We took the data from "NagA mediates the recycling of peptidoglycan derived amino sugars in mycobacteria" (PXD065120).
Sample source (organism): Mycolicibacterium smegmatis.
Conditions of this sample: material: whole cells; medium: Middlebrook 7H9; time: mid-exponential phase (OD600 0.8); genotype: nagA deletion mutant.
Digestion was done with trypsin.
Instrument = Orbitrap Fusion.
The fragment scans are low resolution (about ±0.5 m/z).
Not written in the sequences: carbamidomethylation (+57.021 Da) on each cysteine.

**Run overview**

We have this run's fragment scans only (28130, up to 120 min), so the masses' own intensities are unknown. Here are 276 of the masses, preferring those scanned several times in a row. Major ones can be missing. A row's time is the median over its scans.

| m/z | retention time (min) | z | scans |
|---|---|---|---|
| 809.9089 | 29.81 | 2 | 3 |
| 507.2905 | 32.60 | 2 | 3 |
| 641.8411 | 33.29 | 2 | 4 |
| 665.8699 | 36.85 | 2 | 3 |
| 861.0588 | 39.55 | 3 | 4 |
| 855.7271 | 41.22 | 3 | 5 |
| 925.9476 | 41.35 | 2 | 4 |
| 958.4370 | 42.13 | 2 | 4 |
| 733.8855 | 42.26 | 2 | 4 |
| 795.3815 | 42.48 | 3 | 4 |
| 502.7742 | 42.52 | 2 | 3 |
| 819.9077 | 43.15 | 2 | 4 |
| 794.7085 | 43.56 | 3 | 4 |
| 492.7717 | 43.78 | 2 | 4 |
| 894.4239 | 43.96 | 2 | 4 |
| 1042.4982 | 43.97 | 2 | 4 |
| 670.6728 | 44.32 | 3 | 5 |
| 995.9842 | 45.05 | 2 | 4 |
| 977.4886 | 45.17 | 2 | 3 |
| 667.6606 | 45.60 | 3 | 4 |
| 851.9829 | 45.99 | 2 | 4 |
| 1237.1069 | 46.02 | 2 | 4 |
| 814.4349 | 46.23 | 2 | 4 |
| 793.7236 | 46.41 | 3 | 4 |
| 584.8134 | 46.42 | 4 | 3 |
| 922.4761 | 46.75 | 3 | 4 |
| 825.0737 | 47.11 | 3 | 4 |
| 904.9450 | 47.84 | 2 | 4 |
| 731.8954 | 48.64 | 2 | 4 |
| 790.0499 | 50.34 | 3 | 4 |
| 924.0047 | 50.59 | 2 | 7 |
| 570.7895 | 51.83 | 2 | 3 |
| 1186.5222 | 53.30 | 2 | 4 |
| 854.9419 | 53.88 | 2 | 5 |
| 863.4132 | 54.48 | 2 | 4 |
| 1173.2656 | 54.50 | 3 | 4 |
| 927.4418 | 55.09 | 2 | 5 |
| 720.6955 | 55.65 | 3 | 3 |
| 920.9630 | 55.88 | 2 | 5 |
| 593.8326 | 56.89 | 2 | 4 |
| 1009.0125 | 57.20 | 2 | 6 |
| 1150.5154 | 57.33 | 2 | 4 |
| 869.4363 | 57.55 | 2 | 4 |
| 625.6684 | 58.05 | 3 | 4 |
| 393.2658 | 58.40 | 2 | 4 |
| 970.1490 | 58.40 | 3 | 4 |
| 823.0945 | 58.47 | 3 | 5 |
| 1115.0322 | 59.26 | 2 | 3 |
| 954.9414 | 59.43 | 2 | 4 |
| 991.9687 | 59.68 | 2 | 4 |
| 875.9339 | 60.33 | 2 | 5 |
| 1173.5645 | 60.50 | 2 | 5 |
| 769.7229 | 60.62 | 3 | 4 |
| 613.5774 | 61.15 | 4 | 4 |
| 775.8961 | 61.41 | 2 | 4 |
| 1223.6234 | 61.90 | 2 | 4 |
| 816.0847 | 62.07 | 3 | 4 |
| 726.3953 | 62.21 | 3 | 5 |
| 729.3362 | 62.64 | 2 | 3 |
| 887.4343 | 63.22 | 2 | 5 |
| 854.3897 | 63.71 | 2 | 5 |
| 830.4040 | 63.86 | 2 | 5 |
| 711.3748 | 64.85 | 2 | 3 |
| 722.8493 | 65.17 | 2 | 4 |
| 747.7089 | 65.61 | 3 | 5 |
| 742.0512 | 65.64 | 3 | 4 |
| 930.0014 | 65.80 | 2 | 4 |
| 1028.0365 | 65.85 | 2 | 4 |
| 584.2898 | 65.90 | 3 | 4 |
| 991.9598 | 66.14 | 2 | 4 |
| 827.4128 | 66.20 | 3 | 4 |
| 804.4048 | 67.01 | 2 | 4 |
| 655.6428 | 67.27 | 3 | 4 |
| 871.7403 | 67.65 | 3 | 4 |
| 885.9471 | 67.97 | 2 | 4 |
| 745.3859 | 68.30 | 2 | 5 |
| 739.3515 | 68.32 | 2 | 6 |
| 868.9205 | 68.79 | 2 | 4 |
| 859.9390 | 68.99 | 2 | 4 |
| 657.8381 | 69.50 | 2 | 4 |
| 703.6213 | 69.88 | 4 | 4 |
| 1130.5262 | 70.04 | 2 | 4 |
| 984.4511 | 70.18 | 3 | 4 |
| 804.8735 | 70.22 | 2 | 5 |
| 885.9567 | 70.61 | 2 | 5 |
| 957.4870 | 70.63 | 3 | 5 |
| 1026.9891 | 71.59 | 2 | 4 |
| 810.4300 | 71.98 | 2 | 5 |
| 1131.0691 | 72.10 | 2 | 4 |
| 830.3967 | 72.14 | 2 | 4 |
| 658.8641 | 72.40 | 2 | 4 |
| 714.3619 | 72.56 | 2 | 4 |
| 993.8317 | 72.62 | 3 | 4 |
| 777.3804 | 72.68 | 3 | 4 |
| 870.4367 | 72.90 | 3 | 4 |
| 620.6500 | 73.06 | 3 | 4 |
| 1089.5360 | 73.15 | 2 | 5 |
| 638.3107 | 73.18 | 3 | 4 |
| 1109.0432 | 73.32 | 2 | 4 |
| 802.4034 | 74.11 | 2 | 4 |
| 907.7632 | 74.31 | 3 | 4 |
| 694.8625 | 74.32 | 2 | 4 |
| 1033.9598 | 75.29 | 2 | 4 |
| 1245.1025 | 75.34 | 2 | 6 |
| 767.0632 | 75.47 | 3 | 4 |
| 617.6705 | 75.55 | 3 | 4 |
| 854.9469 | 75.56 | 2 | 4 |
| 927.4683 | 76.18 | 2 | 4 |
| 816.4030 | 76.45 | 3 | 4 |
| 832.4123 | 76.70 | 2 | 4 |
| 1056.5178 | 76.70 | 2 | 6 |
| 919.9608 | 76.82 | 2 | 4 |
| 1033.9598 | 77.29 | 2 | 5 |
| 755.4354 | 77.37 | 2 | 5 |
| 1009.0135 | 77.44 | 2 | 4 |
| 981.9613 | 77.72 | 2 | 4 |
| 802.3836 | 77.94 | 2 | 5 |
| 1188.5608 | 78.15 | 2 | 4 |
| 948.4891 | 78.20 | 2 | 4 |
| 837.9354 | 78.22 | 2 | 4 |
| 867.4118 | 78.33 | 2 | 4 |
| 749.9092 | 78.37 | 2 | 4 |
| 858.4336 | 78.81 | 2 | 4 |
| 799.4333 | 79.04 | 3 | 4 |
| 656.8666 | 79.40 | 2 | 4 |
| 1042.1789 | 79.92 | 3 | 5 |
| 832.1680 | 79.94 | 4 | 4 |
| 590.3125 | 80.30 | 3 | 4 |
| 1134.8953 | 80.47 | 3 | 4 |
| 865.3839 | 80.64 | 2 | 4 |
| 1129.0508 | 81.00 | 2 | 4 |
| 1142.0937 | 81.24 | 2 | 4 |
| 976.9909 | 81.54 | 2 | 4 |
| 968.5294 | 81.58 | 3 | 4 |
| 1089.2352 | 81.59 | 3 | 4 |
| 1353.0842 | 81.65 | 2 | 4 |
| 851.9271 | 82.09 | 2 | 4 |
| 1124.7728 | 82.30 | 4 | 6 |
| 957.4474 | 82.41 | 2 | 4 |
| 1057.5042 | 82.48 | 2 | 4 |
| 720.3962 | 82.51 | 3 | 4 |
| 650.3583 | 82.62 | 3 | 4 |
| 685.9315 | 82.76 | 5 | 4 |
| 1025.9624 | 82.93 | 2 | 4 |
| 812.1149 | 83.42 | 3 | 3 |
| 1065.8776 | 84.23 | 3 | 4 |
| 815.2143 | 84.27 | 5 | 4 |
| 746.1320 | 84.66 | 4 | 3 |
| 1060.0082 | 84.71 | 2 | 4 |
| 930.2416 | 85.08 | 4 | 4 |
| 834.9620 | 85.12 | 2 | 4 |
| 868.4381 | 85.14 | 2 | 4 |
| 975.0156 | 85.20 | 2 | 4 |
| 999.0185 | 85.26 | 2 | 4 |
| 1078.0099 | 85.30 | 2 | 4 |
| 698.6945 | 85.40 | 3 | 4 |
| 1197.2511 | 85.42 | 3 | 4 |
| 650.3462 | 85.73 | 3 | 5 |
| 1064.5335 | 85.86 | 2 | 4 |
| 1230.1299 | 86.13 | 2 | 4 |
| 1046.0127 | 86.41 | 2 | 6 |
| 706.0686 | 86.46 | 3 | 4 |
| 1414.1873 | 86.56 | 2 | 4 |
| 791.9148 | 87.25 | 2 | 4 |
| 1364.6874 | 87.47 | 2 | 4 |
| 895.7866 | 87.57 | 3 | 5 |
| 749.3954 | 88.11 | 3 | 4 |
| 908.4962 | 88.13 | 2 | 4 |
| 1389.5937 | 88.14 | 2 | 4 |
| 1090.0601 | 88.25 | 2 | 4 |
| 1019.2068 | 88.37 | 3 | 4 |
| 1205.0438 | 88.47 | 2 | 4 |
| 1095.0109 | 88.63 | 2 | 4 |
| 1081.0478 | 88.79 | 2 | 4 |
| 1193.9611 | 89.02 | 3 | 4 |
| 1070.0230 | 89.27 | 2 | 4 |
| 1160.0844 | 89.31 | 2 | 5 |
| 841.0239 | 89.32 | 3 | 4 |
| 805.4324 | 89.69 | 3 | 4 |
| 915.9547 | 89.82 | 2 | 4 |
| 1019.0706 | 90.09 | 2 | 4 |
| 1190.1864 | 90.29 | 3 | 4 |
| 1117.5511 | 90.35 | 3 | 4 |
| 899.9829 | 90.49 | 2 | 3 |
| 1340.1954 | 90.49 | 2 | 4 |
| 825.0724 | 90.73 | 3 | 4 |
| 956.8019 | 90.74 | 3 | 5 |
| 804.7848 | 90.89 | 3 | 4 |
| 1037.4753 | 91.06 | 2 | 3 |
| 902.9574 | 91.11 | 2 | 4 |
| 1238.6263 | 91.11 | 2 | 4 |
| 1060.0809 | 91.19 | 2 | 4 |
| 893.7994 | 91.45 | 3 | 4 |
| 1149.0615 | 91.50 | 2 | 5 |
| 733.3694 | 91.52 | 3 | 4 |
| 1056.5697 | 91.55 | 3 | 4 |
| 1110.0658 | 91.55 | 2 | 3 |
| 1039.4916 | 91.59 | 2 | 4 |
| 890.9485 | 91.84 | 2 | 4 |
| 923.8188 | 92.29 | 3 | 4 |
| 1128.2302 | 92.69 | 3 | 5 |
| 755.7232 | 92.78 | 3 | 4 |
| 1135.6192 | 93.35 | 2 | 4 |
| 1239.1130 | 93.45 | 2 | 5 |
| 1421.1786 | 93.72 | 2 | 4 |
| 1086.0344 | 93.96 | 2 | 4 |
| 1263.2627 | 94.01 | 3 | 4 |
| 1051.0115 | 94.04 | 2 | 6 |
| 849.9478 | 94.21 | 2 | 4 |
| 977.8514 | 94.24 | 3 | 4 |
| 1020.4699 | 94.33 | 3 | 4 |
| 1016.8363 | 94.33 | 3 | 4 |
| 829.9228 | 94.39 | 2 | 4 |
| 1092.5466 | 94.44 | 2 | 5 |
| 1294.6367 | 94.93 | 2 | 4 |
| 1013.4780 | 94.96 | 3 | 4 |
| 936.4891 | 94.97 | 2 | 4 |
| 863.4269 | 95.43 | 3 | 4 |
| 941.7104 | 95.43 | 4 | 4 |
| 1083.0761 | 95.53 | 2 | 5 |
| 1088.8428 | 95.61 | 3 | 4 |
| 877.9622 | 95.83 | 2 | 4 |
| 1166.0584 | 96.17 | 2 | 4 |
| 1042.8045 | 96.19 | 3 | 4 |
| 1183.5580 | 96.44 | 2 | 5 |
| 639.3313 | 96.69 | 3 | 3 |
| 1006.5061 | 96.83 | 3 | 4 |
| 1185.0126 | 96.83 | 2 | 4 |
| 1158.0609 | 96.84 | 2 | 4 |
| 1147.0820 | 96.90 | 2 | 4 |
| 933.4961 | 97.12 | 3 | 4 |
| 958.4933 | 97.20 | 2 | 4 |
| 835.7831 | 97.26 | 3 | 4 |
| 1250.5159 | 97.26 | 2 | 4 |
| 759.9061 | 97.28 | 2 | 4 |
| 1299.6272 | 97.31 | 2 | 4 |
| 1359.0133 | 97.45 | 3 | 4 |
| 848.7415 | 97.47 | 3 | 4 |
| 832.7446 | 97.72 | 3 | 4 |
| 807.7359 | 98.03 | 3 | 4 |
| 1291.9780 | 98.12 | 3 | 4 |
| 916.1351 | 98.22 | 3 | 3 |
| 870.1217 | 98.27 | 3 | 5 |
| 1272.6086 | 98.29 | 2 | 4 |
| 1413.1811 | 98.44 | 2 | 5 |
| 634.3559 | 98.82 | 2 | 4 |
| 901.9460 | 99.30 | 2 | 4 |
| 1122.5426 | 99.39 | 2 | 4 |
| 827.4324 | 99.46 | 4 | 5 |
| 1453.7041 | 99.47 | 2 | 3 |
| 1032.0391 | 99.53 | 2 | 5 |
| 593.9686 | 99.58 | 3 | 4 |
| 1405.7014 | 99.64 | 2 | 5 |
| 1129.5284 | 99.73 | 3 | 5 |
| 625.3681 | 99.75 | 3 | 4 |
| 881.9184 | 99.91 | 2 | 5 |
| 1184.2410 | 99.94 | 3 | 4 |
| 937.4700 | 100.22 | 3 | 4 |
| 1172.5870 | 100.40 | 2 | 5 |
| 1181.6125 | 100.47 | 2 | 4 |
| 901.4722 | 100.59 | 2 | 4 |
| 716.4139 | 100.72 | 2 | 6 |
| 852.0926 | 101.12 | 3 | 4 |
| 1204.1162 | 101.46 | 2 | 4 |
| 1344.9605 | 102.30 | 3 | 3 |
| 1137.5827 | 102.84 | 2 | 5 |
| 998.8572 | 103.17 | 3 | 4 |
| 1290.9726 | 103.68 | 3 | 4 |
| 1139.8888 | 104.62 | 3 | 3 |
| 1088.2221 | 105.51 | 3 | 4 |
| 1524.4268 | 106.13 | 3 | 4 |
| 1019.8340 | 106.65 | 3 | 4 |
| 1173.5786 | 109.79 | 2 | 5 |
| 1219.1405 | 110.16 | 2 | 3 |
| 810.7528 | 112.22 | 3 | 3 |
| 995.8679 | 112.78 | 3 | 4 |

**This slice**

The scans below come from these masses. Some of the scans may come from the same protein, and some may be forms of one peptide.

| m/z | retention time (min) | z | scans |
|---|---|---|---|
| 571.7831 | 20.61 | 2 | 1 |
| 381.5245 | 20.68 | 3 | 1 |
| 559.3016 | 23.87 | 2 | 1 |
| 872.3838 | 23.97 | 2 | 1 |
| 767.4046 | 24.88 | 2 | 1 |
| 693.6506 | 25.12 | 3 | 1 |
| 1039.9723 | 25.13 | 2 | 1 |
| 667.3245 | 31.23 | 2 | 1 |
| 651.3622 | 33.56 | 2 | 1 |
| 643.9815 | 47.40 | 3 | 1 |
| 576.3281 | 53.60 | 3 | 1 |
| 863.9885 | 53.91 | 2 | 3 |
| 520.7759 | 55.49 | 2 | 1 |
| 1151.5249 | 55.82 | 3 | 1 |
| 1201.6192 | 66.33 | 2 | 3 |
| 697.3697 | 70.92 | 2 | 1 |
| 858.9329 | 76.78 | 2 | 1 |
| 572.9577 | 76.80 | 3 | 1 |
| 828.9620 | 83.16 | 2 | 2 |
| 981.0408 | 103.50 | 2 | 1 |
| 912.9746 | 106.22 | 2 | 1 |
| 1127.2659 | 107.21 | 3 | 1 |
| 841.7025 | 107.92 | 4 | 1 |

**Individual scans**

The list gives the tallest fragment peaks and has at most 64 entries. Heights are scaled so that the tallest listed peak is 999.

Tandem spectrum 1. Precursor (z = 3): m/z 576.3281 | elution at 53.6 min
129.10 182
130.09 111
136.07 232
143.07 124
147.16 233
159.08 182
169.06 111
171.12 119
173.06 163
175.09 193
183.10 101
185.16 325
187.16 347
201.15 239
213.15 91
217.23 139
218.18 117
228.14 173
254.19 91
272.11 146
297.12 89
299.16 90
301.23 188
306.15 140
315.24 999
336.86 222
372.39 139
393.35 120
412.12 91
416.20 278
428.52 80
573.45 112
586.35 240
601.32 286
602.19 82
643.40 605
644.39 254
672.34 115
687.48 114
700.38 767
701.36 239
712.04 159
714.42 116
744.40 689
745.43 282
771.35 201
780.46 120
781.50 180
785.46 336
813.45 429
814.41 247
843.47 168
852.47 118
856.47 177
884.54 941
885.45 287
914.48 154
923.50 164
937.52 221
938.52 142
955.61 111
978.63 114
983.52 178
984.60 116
Assignments: 147.16: y1, 218.18: y2, 315.24: y3, 416.20: y4, 586.35: y6, 643.40: y7, 744.40: y8, 843.47: y9, 914.48: y10, 201.15: b2, 601.32: b5, 301.23: b5++, 700.38: b6, 813.45: b7, 884.54: b8, 983.52: b9, 129.10: y1-H2O, 183.10: b2-H2O, 173.06: a2, 672.34: a6, 785.46: a7, 602.19: b5 M+1, 644.39: y7 M+1, 701.36: b6 M+1, 745.43: y8 M+1, 885.45: b8 M+1, 984.60: b9 M+1
Top candidate: VTRDEVIAVTGGLTPAK
Assignment confidence: very high
Close rivals: none

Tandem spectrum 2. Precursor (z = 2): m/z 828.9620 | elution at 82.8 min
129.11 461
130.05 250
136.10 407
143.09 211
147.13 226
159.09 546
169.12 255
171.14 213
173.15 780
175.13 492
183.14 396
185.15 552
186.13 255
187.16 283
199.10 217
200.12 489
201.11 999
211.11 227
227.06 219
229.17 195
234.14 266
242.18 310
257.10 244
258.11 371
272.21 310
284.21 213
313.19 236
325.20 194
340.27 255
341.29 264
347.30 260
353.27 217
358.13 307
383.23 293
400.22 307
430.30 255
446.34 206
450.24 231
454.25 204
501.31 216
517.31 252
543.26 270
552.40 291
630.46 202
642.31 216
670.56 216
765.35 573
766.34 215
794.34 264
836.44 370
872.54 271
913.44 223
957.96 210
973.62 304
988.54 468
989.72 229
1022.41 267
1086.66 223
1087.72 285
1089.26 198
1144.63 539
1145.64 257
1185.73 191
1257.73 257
Assignments: 147.13: y1, 234.14: y2, 347.30: y3, 446.34: y4, 517.31: y5, 630.46: y6, 988.54: y10, 1087.72: y11, 1144.63: y12, 1257.73: y13, 201.11: b2, 272.21: b3, 400.22: b4, 129.11: y1-H2O, 183.14: b2-H2O, 383.23: b4-NH3, 552.40: b6-H2O, 173.15: a2, 989.72: y10 M+1, 1145.64: y12 M+1
Top candidate: SLAQLGVGADDIAVISK
Assignment confidence: very high
Close rivals: none

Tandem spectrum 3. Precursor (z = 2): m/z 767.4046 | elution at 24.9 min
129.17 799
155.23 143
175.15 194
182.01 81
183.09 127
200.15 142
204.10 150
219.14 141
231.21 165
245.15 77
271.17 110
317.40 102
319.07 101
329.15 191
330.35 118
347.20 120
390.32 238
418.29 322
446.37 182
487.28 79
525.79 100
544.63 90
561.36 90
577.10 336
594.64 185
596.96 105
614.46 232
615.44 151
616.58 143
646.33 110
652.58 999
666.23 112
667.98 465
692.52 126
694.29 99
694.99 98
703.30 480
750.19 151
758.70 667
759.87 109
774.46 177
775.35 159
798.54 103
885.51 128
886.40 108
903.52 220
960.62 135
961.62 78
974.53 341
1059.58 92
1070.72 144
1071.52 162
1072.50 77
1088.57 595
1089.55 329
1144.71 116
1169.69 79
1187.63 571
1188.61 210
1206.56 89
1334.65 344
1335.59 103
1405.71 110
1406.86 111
Assignments: 204.10: y2, 390.32: y4, 774.46: y7, 903.52: y8, 974.53: y9, 1088.57: y10, 1187.63: y11, 594.64: y11++, 1334.65: y12, 667.98: y12++, 1405.71: y13, 703.30: y13++, 200.15: b2, 347.20: b3, 446.37: b4, 1144.71: b10, 129.17: y1-H2O, 487.28: y5-H2O, 885.51: y8-H2O, 1071.52: y10-NH3, 1169.69: y11-H2O, 183.09: b2-NH3, 329.15: b3-H2O, 614.46: b6-NH3, 418.29: a4, 758.70: p-H2O++, 1072.50: y10-NH3 M+1, 1089.55: y10 M+1, 1188.61: y11 M+1, 1335.59: y12 M+1, 1406.86: y13 M+1
Top candidate: KAFVNAELRDGEGK
Assignment confidence: very high
Close rivals: none

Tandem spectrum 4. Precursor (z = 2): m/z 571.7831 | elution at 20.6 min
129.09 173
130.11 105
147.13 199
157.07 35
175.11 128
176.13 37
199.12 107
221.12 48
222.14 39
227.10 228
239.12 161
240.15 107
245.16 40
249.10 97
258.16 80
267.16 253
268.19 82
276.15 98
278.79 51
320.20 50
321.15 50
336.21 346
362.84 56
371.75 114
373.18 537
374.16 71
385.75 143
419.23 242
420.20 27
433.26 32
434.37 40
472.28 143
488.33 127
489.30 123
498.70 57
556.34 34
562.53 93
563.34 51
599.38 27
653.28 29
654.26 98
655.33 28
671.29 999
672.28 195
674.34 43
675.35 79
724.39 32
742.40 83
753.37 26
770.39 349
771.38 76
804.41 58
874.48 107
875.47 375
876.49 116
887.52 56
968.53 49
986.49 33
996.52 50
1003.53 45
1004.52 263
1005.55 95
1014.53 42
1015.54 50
Assignments: 147.13: y1, 373.18: y3, 472.28: y4, 724.39: y6, 362.84: y6++, 986.49: y8, 419.23: b3, 556.34: b4, 671.29: b5, 336.21: b5++, 770.39: b6, 385.75: b6++, 996.52: b8, 258.16: y2-H2O, 653.28: b5-H2O, 654.26: b5-NH3, 753.37: b6-NH3, 742.40: a6, 129.09: a1 or y1-H2O, 276.15: y2 or a2, 374.16: y3 M+1, 655.33: b5-NH3 M+1, 672.28: b5 M+1, 771.38: b6 M+1
Top candidate: RFDHDVPEK
Assignment confidence: very high
Close rivals: none

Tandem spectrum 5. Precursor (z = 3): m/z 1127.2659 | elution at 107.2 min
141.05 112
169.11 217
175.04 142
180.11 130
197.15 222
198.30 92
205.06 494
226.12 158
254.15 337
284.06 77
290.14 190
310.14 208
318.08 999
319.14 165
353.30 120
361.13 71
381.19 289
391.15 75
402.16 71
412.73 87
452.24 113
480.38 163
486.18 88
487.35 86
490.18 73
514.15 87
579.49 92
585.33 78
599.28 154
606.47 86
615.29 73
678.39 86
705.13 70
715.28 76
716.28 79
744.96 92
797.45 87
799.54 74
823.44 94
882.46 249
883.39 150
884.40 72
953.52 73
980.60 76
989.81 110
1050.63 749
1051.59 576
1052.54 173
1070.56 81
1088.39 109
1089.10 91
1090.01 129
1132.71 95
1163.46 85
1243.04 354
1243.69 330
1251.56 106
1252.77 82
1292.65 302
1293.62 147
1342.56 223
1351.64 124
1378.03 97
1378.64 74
Assignments: 175.04: y1, 615.29: y7, 882.46: y10, 1050.63: y12, 1351.64: y15, 744.96: y16++, 823.44: y18++, 1132.71: y24++, 1243.04: y26++, 1292.65: y27++, 205.06: b2, 318.08: b3, 514.15: b5, 797.45: b8, 980.60: y21-H2O++, 290.14: a3, 486.18: a5, 599.28: a6, 883.39: y10 M+1, 1051.59: y12 M+1
Top candidate: M(ox)GLPVLAVVGYAQSFADGVHTSIPAPGLGALGAAR
Assignment confidence: very high
Close rivals: none

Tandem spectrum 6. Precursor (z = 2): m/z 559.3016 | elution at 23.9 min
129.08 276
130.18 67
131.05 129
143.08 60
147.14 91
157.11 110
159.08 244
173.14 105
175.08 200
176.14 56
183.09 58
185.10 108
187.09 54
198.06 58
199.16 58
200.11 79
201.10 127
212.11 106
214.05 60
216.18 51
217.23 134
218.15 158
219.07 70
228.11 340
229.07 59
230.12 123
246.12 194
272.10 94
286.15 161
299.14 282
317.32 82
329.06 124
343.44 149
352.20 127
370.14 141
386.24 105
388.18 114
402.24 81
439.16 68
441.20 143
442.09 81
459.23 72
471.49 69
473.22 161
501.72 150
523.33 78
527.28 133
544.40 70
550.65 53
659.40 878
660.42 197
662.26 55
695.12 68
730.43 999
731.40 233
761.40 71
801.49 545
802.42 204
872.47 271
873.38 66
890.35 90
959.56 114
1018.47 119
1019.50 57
Assignments: 175.08: y1, 402.24: y3, 473.22: y4, 659.40: y6, 730.43: y7, 801.49: y8, 872.47: y9, 959.56: y10, 159.08: b2, 246.12: b3, 388.18: b5, 459.23: b6, 157.11: y1-H2O, 286.15: y2-NH3, 228.11: b3-H2O, 299.14: b4-H2O, 370.14: b5-H2O, 441.20: b6-H2O, 131.05: a2, 218.15: a3, 660.42: y6 M+1, 731.40: y7 M+1, 802.42: y8 M+1, 873.38: y9 M+1
Top candidate: TGSAAAVSAVQR
Assignment confidence: very high
Close rivals: none

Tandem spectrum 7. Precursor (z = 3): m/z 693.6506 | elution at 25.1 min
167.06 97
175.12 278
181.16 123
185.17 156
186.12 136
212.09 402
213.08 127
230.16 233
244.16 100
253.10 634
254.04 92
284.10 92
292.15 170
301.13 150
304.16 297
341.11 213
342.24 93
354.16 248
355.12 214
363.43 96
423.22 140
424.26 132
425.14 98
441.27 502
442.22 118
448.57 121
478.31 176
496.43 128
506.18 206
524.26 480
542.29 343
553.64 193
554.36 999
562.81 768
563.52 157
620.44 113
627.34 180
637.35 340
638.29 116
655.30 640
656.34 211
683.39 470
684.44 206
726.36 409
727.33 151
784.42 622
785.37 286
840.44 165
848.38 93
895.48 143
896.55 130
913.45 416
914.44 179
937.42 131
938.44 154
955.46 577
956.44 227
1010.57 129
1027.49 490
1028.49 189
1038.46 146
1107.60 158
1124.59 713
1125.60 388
Assignments: 175.12: y1, 304.16: y2, 441.27: y3, 554.36: y4, 683.39: y5, 784.42: y6, 913.45: y7, 1027.49: y8, 1124.59: y9, 562.81: y9++, 620.44: y10++, 253.10: b2, 354.16: b3, 542.29: b5, 655.30: b6, 726.36: b7, 840.44: b8, 955.46: b9, 478.31: b9++, 895.48: y7-H2O, 524.26: b5-H2O, 637.35: b6-H2O, 937.42: b9-H2O, 627.34: a6, 423.22: b4-H2O or y3-H2O, 442.22: y3 M+1, 638.29: b6-H2O M+1, 656.34: b6 M+1, 684.44: y5 M+1, 727.33: b7 M+1, 785.37: y6 M+1, 914.44: y7 M+1, 956.44: b9 M+1, 1028.49: y8 M+1, 1125.60: y9 M+1
Top candidate: HDTSTLANDPNETELHER
Assignment confidence: very high
Close rivals: none

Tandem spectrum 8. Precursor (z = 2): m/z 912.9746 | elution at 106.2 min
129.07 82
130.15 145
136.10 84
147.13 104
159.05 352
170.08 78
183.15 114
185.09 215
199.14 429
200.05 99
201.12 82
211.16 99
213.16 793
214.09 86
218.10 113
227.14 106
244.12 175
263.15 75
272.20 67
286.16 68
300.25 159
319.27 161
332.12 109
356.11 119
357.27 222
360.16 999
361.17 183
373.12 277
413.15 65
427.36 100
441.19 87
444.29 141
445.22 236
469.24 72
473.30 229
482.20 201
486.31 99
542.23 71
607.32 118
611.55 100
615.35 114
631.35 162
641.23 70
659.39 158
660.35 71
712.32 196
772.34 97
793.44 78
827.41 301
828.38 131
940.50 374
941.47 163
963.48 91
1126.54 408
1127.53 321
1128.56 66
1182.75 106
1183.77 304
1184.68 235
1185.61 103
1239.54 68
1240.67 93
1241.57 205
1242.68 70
Assignments: 147.13: y1, 218.10: y2, 319.27: y3, 482.20: y4, 712.32: y6, 827.41: y7, 940.50: y8, 1126.54: y9, 1239.54: y10, 227.14: b2, 129.07: y1-H2O, 130.15: y1-NH3, 199.14: a2, 136.10: imm Y, 159.05: imm W, 828.38: y7 M+1, 941.47: y8 M+1, 1127.53: y9 M+1
Top candidate: LIPDFLWIDTEYTAK
Assignment confidence: very high
Close rivals: none

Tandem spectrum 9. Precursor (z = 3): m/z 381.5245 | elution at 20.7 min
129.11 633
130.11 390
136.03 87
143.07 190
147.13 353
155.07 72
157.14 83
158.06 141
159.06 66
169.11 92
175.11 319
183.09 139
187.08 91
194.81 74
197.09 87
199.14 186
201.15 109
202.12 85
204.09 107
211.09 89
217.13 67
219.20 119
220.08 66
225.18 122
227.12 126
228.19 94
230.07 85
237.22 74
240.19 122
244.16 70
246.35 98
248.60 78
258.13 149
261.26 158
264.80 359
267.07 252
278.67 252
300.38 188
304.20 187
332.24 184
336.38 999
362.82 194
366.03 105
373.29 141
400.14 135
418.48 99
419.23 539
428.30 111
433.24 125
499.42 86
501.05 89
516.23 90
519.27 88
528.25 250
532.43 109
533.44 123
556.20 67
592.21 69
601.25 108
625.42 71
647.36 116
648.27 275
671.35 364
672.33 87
The same neutral mass as scan 4, at another charge and at about the same time. Recurring here: that scan's b3, b4, b5, b5++, y1, y3 and y6++.
Assignments: 147.13: y1, 373.29: y3, 362.82: y6++, 304.20: b2, 419.23: b3, 556.20: b4, 278.67: b4++, 671.35: b5, 336.38: b5++, 129.11: a1 or y1-H2O, 672.33: b5 M+1
Top candidate: RFDHDVPEK
Assignment confidence: very high
Close rivals: none

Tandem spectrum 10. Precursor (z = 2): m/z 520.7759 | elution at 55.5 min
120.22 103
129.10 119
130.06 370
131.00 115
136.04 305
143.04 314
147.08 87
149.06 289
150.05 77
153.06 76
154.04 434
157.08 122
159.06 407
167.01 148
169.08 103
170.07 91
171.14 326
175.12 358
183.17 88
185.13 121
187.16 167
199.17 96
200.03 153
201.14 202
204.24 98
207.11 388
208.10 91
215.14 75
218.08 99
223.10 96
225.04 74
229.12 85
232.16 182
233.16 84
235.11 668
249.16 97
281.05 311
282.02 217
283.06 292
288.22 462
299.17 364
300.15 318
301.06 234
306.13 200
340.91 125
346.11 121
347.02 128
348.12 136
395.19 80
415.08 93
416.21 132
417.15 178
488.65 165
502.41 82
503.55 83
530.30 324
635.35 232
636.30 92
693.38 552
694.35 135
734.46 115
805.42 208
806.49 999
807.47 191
Assignments: 175.12: y1, 288.22: y2, 417.15: y3, 530.30: y4, 693.38: y5, 806.49: y6, 235.11: b2, 348.12: b3, 157.08: y1-H2O, 207.11: a2, 136.04: imm Y, 694.35: y5 M+1, 807.47: y6 M+1
Top candidate: SM(ox)LYLEIR
Assignment confidence: very high
Close rivals: none

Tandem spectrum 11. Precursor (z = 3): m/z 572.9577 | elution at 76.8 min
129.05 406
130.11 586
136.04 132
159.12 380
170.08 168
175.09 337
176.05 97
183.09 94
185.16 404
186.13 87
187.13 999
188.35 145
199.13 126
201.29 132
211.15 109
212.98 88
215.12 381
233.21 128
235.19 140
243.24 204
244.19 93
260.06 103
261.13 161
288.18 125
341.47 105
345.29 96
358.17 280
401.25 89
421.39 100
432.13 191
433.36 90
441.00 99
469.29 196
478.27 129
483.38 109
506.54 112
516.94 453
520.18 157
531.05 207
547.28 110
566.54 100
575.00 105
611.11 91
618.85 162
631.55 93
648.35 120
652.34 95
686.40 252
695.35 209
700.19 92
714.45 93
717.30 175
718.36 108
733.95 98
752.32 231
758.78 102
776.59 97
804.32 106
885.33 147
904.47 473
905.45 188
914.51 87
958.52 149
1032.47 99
Assignments: 175.09: y1, 520.18: y4, 648.35: y5, 904.47: y8, 1032.47: y9, 516.94: y9++, 695.35: y12++, 215.12: b2, 714.45: b13++, 187.13: a2, 905.45: y8 M+1
Top candidate: DVLEDLKGAQQVMDR
Assignment confidence: very high
Close rivals: none

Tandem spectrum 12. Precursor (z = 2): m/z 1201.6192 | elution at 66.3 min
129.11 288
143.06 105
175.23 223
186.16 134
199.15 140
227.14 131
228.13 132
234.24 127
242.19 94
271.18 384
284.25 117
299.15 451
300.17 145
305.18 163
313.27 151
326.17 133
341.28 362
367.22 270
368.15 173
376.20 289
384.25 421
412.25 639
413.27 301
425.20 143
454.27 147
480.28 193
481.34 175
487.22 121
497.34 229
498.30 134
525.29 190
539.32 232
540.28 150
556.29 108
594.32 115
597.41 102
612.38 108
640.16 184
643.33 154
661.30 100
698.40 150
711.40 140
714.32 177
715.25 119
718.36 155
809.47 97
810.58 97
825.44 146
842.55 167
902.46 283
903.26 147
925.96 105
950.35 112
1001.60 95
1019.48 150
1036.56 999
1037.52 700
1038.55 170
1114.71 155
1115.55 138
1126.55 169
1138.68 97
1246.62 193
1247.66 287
Assignments: 234.24: y2, 305.18: y3, 376.20: y4, 539.32: y5, 711.40: y7, 825.44: y8, 1036.56: y10, 1246.62: y12, 186.16: b3, 299.15: b4, 412.25: b5, 525.29: b6, 612.38: b7, 1019.48: y10-NH3, 594.32: b7-H2O, 809.47: b10-H2O, 271.18: a4, 384.25: a5, 497.34: a6, 129.11: b2 or y1-H2O, 1037.52: y10 M+1
Top candidate: AGGILISGSAAGNSPIPNNATYAASK
Assignment confidence: very high
Close rivals: none

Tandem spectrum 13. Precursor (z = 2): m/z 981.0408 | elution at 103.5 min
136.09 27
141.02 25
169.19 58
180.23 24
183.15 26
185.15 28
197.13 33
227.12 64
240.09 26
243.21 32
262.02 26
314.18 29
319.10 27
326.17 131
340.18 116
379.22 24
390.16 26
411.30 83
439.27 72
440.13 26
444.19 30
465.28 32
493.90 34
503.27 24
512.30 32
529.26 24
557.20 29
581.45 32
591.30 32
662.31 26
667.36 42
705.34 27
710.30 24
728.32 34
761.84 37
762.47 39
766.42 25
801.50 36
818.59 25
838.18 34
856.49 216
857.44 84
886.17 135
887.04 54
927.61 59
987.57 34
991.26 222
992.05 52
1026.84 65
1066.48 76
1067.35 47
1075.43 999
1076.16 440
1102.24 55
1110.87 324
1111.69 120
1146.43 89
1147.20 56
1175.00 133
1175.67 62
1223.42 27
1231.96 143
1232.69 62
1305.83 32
Assignments: 662.31: y5, 856.49: y7, 927.61: y8, 818.59: y16++, 197.13: b2, 326.17: b3, 439.27: b4, 169.19: a2, 411.30: a4, 440.13: b4 M+1, 857.44: y7 M+1
Top candidate: VPELPGAGSLLAPPWTVEK
Assignment confidence: high
Close rivals: none

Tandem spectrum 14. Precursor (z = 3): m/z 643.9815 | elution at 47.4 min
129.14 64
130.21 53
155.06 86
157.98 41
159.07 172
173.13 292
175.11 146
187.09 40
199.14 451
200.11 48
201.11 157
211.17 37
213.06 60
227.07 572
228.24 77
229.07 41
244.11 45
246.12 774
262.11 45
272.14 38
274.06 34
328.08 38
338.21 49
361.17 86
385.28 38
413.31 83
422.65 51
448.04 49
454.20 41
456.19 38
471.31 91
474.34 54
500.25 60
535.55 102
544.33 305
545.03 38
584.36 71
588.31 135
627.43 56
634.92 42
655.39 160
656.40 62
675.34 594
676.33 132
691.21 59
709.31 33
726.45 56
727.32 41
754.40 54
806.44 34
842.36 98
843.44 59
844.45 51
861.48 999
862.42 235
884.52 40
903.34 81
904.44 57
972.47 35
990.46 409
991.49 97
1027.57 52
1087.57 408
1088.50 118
Assignments: 262.11: y2, 806.44: y7, 903.34: y8, 471.31: b4, 584.36: b5, 655.39: b6, 754.40: b7, 1027.57: b10, 244.11: y2-H2O, 211.17: b2-NH3, 338.21: b3-H2O, 454.20: b4-NH3, 159.07: imm W, 656.40: b6 M+1, 904.44: y8 M+1
Top candidate: RAQDLAVSADPDAATWDK
Assignment confidence: very high
Close rivals: none

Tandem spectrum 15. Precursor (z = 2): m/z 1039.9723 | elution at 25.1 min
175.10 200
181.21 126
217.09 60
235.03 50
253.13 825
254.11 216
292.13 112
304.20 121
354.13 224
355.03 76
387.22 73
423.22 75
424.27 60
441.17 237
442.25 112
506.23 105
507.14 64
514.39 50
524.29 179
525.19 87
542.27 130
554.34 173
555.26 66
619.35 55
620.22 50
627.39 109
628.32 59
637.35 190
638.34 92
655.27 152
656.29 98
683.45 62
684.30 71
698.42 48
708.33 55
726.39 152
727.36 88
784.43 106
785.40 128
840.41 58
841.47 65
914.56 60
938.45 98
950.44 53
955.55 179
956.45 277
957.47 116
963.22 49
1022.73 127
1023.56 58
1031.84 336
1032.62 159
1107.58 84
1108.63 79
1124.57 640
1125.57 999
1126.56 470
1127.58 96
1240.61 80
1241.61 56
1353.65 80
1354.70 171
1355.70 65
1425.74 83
The same neutral mass as scan 7, in a different charge state and at about the same time. Recurring here: that scan's b8, b9, y1, y2, y4, y5, y6 and y9.
Assignments: 175.10: y1, 304.20: y2, 554.34: y4, 683.45: y5, 784.43: y6, 1124.57: y9, 1353.65: y11, 253.13: b2, 354.13: b3, 542.27: b5, 655.27: b6, 726.39: b7, 840.41: b8, 955.55: b9, 1107.58: y9-NH3, 235.03: b2-H2O, 524.29: b5-H2O, 637.35: b6-H2O, 708.33: b7-H2O, 938.45: b9-NH3, 514.39: a5, 627.39: a6, 698.42: a7, 441.17: b4 or y3, 1031.84: p-NH3++, 355.03: b3 M+1, 555.26: y4 M+1, 638.34: b6-H2O M+1, 727.36: b7 M+1
Top candidate: HDTSTLANDPNETELHER
Assignment confidence: very high
Close rivals: none

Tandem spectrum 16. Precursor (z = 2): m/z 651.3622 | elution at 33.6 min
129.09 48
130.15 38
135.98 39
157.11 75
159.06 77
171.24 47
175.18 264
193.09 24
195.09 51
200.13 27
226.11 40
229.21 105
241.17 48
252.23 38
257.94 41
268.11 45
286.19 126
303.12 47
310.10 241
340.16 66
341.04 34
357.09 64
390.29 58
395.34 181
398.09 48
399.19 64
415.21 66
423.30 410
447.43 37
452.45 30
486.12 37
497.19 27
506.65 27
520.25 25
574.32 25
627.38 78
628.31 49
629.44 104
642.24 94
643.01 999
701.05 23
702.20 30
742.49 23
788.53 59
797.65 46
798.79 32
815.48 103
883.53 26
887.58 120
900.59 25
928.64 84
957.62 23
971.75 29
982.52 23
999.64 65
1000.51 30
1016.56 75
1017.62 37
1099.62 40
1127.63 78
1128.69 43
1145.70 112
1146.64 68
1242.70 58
Assignments: 175.18: y1, 303.12: y2, 574.32: y5, 788.53: y7, 887.58: y8, 1016.56: y9, 1145.70: y10, 286.19: b2, 415.21: b3, 627.38: b5, 815.48: b7, 928.64: b8, 157.11: y1-H2O, 268.11: b2-H2O, 497.19: b4-NH3, 982.52: b9-NH3, 129.09: a1, 900.59: a8, 1099.62: a10, 642.24: p-H2O++, 1017.62: y9 M+1, 1146.64: y10 M+1
Top candidate: REEVLTSLAQR
Assignment confidence: very high
Close rivals: none

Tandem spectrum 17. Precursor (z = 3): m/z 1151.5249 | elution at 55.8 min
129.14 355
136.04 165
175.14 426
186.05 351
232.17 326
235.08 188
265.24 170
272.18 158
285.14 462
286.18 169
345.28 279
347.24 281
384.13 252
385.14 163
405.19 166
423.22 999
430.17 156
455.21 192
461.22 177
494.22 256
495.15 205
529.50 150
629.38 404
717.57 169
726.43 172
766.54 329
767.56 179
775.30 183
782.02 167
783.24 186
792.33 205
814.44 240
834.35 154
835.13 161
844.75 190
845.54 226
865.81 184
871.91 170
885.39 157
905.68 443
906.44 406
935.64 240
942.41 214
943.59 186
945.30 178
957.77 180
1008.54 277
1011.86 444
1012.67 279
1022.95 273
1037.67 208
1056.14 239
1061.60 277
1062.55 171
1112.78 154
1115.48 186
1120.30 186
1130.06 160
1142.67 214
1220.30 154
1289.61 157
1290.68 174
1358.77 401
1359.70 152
Assignments: 175.14: y1, 232.17: y2, 345.28: y3, 629.38: y6, 766.54: y7, 1289.61: y11, 935.64: y17++, 1037.67: y19++, 423.22: b3, 834.35: b7, 792.33: b15++, 942.41: b26+++, 405.19: b3-H2O, 905.68: b8 or b18-H2O++, 136.04: imm Y, 767.56: y7 M+1
Top candidate: WVHPSQVASTQGTGM(ox)GGMTSM(ox)QTMYHGNLLGR
Assignment confidence: very low
Close rivals: WVHPSQVASTQGTGM(ox)GGM(ox)TSMQTMYHGNLLGR (very low); WVHPSQVASTQGTGMGGM(ox)TSM(ox)QTMYHGNLLGR (very low); WVHPSQVASTQGTGMGGMTSM(ox)QTM(ox)YHGNLLGR (very low)
The site of the modification is ambiguous.

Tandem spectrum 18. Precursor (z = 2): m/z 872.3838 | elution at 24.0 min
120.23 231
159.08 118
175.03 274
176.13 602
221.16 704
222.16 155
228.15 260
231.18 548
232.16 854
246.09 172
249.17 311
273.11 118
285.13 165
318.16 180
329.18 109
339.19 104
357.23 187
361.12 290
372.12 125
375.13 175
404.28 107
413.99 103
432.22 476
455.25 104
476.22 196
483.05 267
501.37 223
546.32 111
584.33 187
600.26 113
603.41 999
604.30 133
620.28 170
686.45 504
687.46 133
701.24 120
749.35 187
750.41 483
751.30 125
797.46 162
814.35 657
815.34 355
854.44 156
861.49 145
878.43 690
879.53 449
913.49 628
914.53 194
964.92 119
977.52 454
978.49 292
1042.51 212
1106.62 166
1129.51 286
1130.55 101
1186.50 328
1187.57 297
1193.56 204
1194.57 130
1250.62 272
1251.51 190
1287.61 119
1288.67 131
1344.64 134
Assignments: 175.03: y1, 232.16: y2, 361.12: y3, 432.22: y4, 546.32: y5, 603.41: y6, 750.41: y7, 878.43: y8, 977.52: y9, 1106.62: y10, 1193.56: y11, 1250.62: y12, 249.17: b2, 231.18: b2-H2O, 318.16: b3-H2O, 375.13: b4-H2O, 476.22: b5-H2O, 620.28: b7-H2O, 749.35: b8-H2O, 221.16: a2, 604.30: y6 M+1, 751.30: y7 M+1, 879.53: y8 M+1, 978.49: y9 M+1, 1194.57: y11 M+1, 1251.51: y12 M+1
Top candidate: FTSGTGSEVQM(ox)GNAEGR
Assignment confidence: very high
Close rivals: none

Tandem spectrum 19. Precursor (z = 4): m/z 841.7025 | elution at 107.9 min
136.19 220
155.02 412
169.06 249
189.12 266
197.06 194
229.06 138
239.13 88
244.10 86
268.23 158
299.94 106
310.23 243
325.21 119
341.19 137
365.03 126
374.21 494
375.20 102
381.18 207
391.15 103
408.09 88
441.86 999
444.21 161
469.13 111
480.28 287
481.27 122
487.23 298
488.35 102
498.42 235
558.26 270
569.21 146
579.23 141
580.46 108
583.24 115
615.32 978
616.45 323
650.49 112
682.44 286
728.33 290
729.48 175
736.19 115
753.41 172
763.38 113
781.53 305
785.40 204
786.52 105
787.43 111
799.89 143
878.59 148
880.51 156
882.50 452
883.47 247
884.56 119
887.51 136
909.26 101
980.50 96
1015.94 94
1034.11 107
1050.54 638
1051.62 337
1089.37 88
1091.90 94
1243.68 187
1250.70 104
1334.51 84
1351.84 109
Compared with scan 5, the neutral mass is about 15.99 Da lighter. Shared peaks include that scan's y7, y10, y12 and y15. Moved by the same mass: that scan's b2 to 189.12, b5 to 498.42, b8 to 781.53.
Assignments: 374.21: y4, 487.23: y5, 244.10: y5++, 558.26: y6, 615.32: y7, 728.33: y8, 785.40: y9, 882.50: y10, 441.86: y10++, 1050.54: y12, 1250.70: y14, 1351.84: y15, 189.12: b2, 498.42: b5, 682.44: b7, 781.53: b8, 229.06: y2-NH3, 381.18: b4-H2O, 480.28: b5-H2O, 763.38: b8-H2O, 753.41: a8, 880.51: b9 or y19++, 136.19: imm Y, 375.20: y4 M+1, 481.27: b5-H2O M+1, 488.35: y5 M+1, 616.45: y7 M+1, 729.48: y8 M+1, 786.52: y9 M+1, 883.47: y10 M+1, 1051.62: y12 M+1
Top candidate: MGLPVLAVVGYAQSFADGVHTSIPAPGLGALGAAR
Assignment confidence: high
Close rivals: none

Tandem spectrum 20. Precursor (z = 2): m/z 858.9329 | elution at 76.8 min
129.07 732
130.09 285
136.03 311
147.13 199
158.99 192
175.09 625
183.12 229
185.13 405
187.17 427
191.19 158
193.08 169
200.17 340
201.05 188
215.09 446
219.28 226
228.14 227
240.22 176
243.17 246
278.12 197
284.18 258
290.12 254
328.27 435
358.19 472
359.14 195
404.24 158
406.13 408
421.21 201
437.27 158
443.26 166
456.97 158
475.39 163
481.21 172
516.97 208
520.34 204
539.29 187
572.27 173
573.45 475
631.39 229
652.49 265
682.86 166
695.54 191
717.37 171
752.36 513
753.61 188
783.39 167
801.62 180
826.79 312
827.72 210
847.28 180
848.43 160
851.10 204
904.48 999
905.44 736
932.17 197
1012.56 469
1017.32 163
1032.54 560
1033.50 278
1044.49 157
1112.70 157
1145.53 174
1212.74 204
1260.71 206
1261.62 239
The same neutral mass as scan 11, at another charge and at about the same time. Recurring here: that scan's b2, y1, y4, y8, y9, y9++ and y12++.
Assignments: 175.09: y1, 290.12: y2, 421.21: y3, 520.34: y4, 847.28: y7, 904.48: y8, 1032.54: y9, 516.97: y9++, 1145.53: y10, 573.45: y10++, 1260.71: y11, 695.54: y12++, 752.36: y13++, 801.62: y14++, 215.09: b2, 328.27: b3, 572.27: b5, 404.24: y3-NH3, 187.17: a2, 905.44: y8 M+1, 1033.50: y9 M+1
Top candidate: DVLEDLKGAQQVMDR
Assignment confidence: very high
Close rivals: none

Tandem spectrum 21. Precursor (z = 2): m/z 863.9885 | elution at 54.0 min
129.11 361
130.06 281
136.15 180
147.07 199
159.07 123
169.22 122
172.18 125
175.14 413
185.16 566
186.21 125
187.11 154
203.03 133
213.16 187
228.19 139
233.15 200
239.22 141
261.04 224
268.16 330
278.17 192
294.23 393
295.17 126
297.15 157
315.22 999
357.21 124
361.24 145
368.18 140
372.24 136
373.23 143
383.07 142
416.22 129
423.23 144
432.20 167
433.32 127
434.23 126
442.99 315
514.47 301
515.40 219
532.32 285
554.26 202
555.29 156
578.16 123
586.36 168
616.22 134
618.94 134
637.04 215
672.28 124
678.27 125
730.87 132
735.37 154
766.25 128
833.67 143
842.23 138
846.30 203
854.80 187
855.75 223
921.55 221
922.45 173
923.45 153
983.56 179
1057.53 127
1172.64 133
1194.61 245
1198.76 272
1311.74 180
Same neutral mass as scan 1, in a different charge state and at about the same time. Recurring here: scan 1's b9, y1, y3, y4 and y6.
Assignments: 147.07: y1, 315.22: y3, 416.22: y4, 586.36: y6, 514.47: y11++, 357.21: b3, 442.99: b8++, 983.56: b9, 1198.76: b12, 1311.74: b13, 129.11: y1-H2O, 297.15: y3-H2O, 672.28: a6, 854.80: p-H2O++
Top candidate: VTRDEVIAVTGGLTPAK
Assignment confidence: very high
Close rivals: none

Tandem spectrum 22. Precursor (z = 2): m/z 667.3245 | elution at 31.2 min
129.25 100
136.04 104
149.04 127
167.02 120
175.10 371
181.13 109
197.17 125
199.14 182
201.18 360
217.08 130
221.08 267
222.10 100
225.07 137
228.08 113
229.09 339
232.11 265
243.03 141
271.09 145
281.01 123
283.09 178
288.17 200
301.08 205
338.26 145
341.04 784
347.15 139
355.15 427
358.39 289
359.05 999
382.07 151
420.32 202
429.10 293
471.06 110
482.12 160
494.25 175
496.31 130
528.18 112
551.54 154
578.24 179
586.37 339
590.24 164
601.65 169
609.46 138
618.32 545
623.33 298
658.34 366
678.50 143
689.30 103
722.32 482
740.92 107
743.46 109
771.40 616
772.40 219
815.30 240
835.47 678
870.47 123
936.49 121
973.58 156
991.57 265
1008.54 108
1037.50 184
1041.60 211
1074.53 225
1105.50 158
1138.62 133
Assignments: 175.10: y1, 232.11: y2, 347.15: y3, 494.25: y4, 623.33: y5, 722.32: y6, 835.47: y7, 991.57: y9, 496.31: y9++, 1105.50: y10, 229.09: b2, 201.18: a2, 1074.53: a10, 658.34: p-H2O++
Top candidate: VENGVIVEM(ox)DGR
Assignment confidence: very high
Close rivals: none

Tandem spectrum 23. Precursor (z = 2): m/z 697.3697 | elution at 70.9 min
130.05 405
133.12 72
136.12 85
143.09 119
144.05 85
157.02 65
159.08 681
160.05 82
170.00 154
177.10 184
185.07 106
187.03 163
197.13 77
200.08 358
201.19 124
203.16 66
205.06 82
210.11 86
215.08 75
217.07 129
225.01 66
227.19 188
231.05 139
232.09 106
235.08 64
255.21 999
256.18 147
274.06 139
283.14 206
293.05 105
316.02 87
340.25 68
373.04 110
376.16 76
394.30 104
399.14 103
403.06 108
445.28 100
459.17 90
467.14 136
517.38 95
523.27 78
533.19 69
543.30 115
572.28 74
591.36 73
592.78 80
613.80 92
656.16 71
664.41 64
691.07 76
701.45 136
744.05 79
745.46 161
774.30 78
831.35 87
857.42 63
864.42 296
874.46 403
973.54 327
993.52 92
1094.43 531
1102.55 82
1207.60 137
Assignments: 543.30: y5, 745.46: y7, 874.46: y8, 973.54: y9, 1102.55: y10, 205.06: b2, 157.02: y1-H2O, 857.42: y8-NH3, 187.03: b2-H2O, 403.06: b4-H2O, 177.10: a2, 274.06: b3-H2O or y2
Top candidate: GFSEVETTLGVVR
Assignment confidence: high
Close rivals: none

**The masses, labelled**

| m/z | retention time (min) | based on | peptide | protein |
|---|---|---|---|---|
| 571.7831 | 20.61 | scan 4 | RFDHDVPEK | Fatty acid synthase (I7GCU8) |
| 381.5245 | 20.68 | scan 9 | RFDHDVPEK | Fatty acid synthase (I7GCU8) |
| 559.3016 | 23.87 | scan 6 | TGSAAAVSAVQR | Spermatogenesis-associated protein 20-like TRX domain-containing protein (I7FJQ8) |
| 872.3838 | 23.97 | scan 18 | FTSGTGSEVQM(ox)GNAEGR | Diol/glycerol dehydratase large subunit domain-containing protein (I7FGK5) |
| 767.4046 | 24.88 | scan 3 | KAFVNAELRDGEGK | Acyl-coenzyme A thioesterase THEM4 (A0QQH8) |
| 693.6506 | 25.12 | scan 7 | HDTSTLANDPNETELHER | Fatty acid synthase (I7GCU8) |
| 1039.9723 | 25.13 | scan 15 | HDTSTLANDPNETELHER | Fatty acid synthase (I7GCU8) |
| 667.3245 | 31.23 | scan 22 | VENGVIVEM(ox)DGR | Diol/glycerol dehydratase large subunit domain-containing protein (I7FGK5) |
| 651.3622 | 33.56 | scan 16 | REEVLTSLAQR | NADP-dependent 3-hydroxy acid dehydrogenase YdfG (I7GCS8) |
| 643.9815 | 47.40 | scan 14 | RAQDLAVSADPDAATWDK | Acyl-coenzyme A thioesterase THEM4 (A0QQH8) |
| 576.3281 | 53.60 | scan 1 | VTRDEVIAVTGGLTPAK | Diol/glycerol dehydratase large subunit domain-containing protein (I7FGK5) |
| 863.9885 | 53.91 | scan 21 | VTRDEVIAVTGGLTPAK | Diol/glycerol dehydratase large subunit domain-containing protein (I7FGK5) |
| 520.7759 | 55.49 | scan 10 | SM(ox)LYLEIR | Diol/glycerol dehydratase large subunit domain-containing protein (I7FGK5) |
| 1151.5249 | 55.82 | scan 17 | WVHPSQVASTQGTGM(ox)GGMTSM(ox)QTMYHGNLLGR (only a guess) | Fatty acid synthase (I7GCU8), if the peptide is right |
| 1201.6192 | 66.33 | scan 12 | AGGILISGSAAGNSPIPNNATYAASK | NADP-dependent 3-hydroxy acid dehydrogenase YdfG (I7GCS8) |
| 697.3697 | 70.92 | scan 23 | GFSEVETTLGVVR | Diol/glycerol dehydratase large subunit domain-containing protein (I7FGK5) |
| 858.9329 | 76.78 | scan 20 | DVLEDLKGAQQVMDR | Diol/glycerol dehydratase large subunit domain-containing protein (I7FGK5) |
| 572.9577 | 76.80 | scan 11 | DVLEDLKGAQQVMDR | Diol/glycerol dehydratase large subunit domain-containing protein (I7FGK5) |
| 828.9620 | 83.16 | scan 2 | SLAQLGVGADDIAVISK | Fatty acid synthase (I7GCU8) |
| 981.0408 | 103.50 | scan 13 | VPELPGAGSLLAPPWTVEK | Acyl-coenzyme A thioesterase THEM4 (A0QQH8) |
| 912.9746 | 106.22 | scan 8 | LIPDFLWIDTEYTAK | NADP-dependent 3-hydroxy acid dehydrogenase YdfG (I7GCS8) |
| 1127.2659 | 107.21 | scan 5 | M(ox)GLPVLAVVGYAQSFADGVHTSIPAPGLGALGAAR | Fatty acid synthase (I7GCU8) |
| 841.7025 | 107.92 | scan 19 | MGLPVLAVVGYAQSFADGVHTSIPAPGLGALGAAR | Fatty acid synthase (I7GCU8) |

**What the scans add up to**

- Scans 1, 10, 11, 18, 20, 21, 22 and 23: 6 peptides of Diol/glycerol dehydratase large subunit domain-containing protein (MSMEI_1510, I7FGK5). These scans cover residues 55-66, 108-124, 177-189, 270-294 and 464-478 of its 570 residues.
- Scans 2, 4, 5, 7, 9, 15 and 19: 4 peptides of Fatty acid synthase (MSMEI_4637, I7GCU8). These scans cover residues 2831-2865, 2875-2909 and 3059-3067 of its 3089 residues. Scan 17 may belong here too.
- Scans 3, 13 and 14: 3 peptides of Acyl-coenzyme A thioesterase THEM4 (MSMEG_0760, A0QQH8). These scans cover residues 44-61, 88-106 and 186-199 of its 216 residues.
- Scans 8, 12 and 16: 3 peptides of NADP-dependent 3-hydroxy acid dehydrogenase YdfG (MSMEI_4605, I7GCS8). These scans cover residues 42-52, 136-161 and 206-220 of its 268 residues.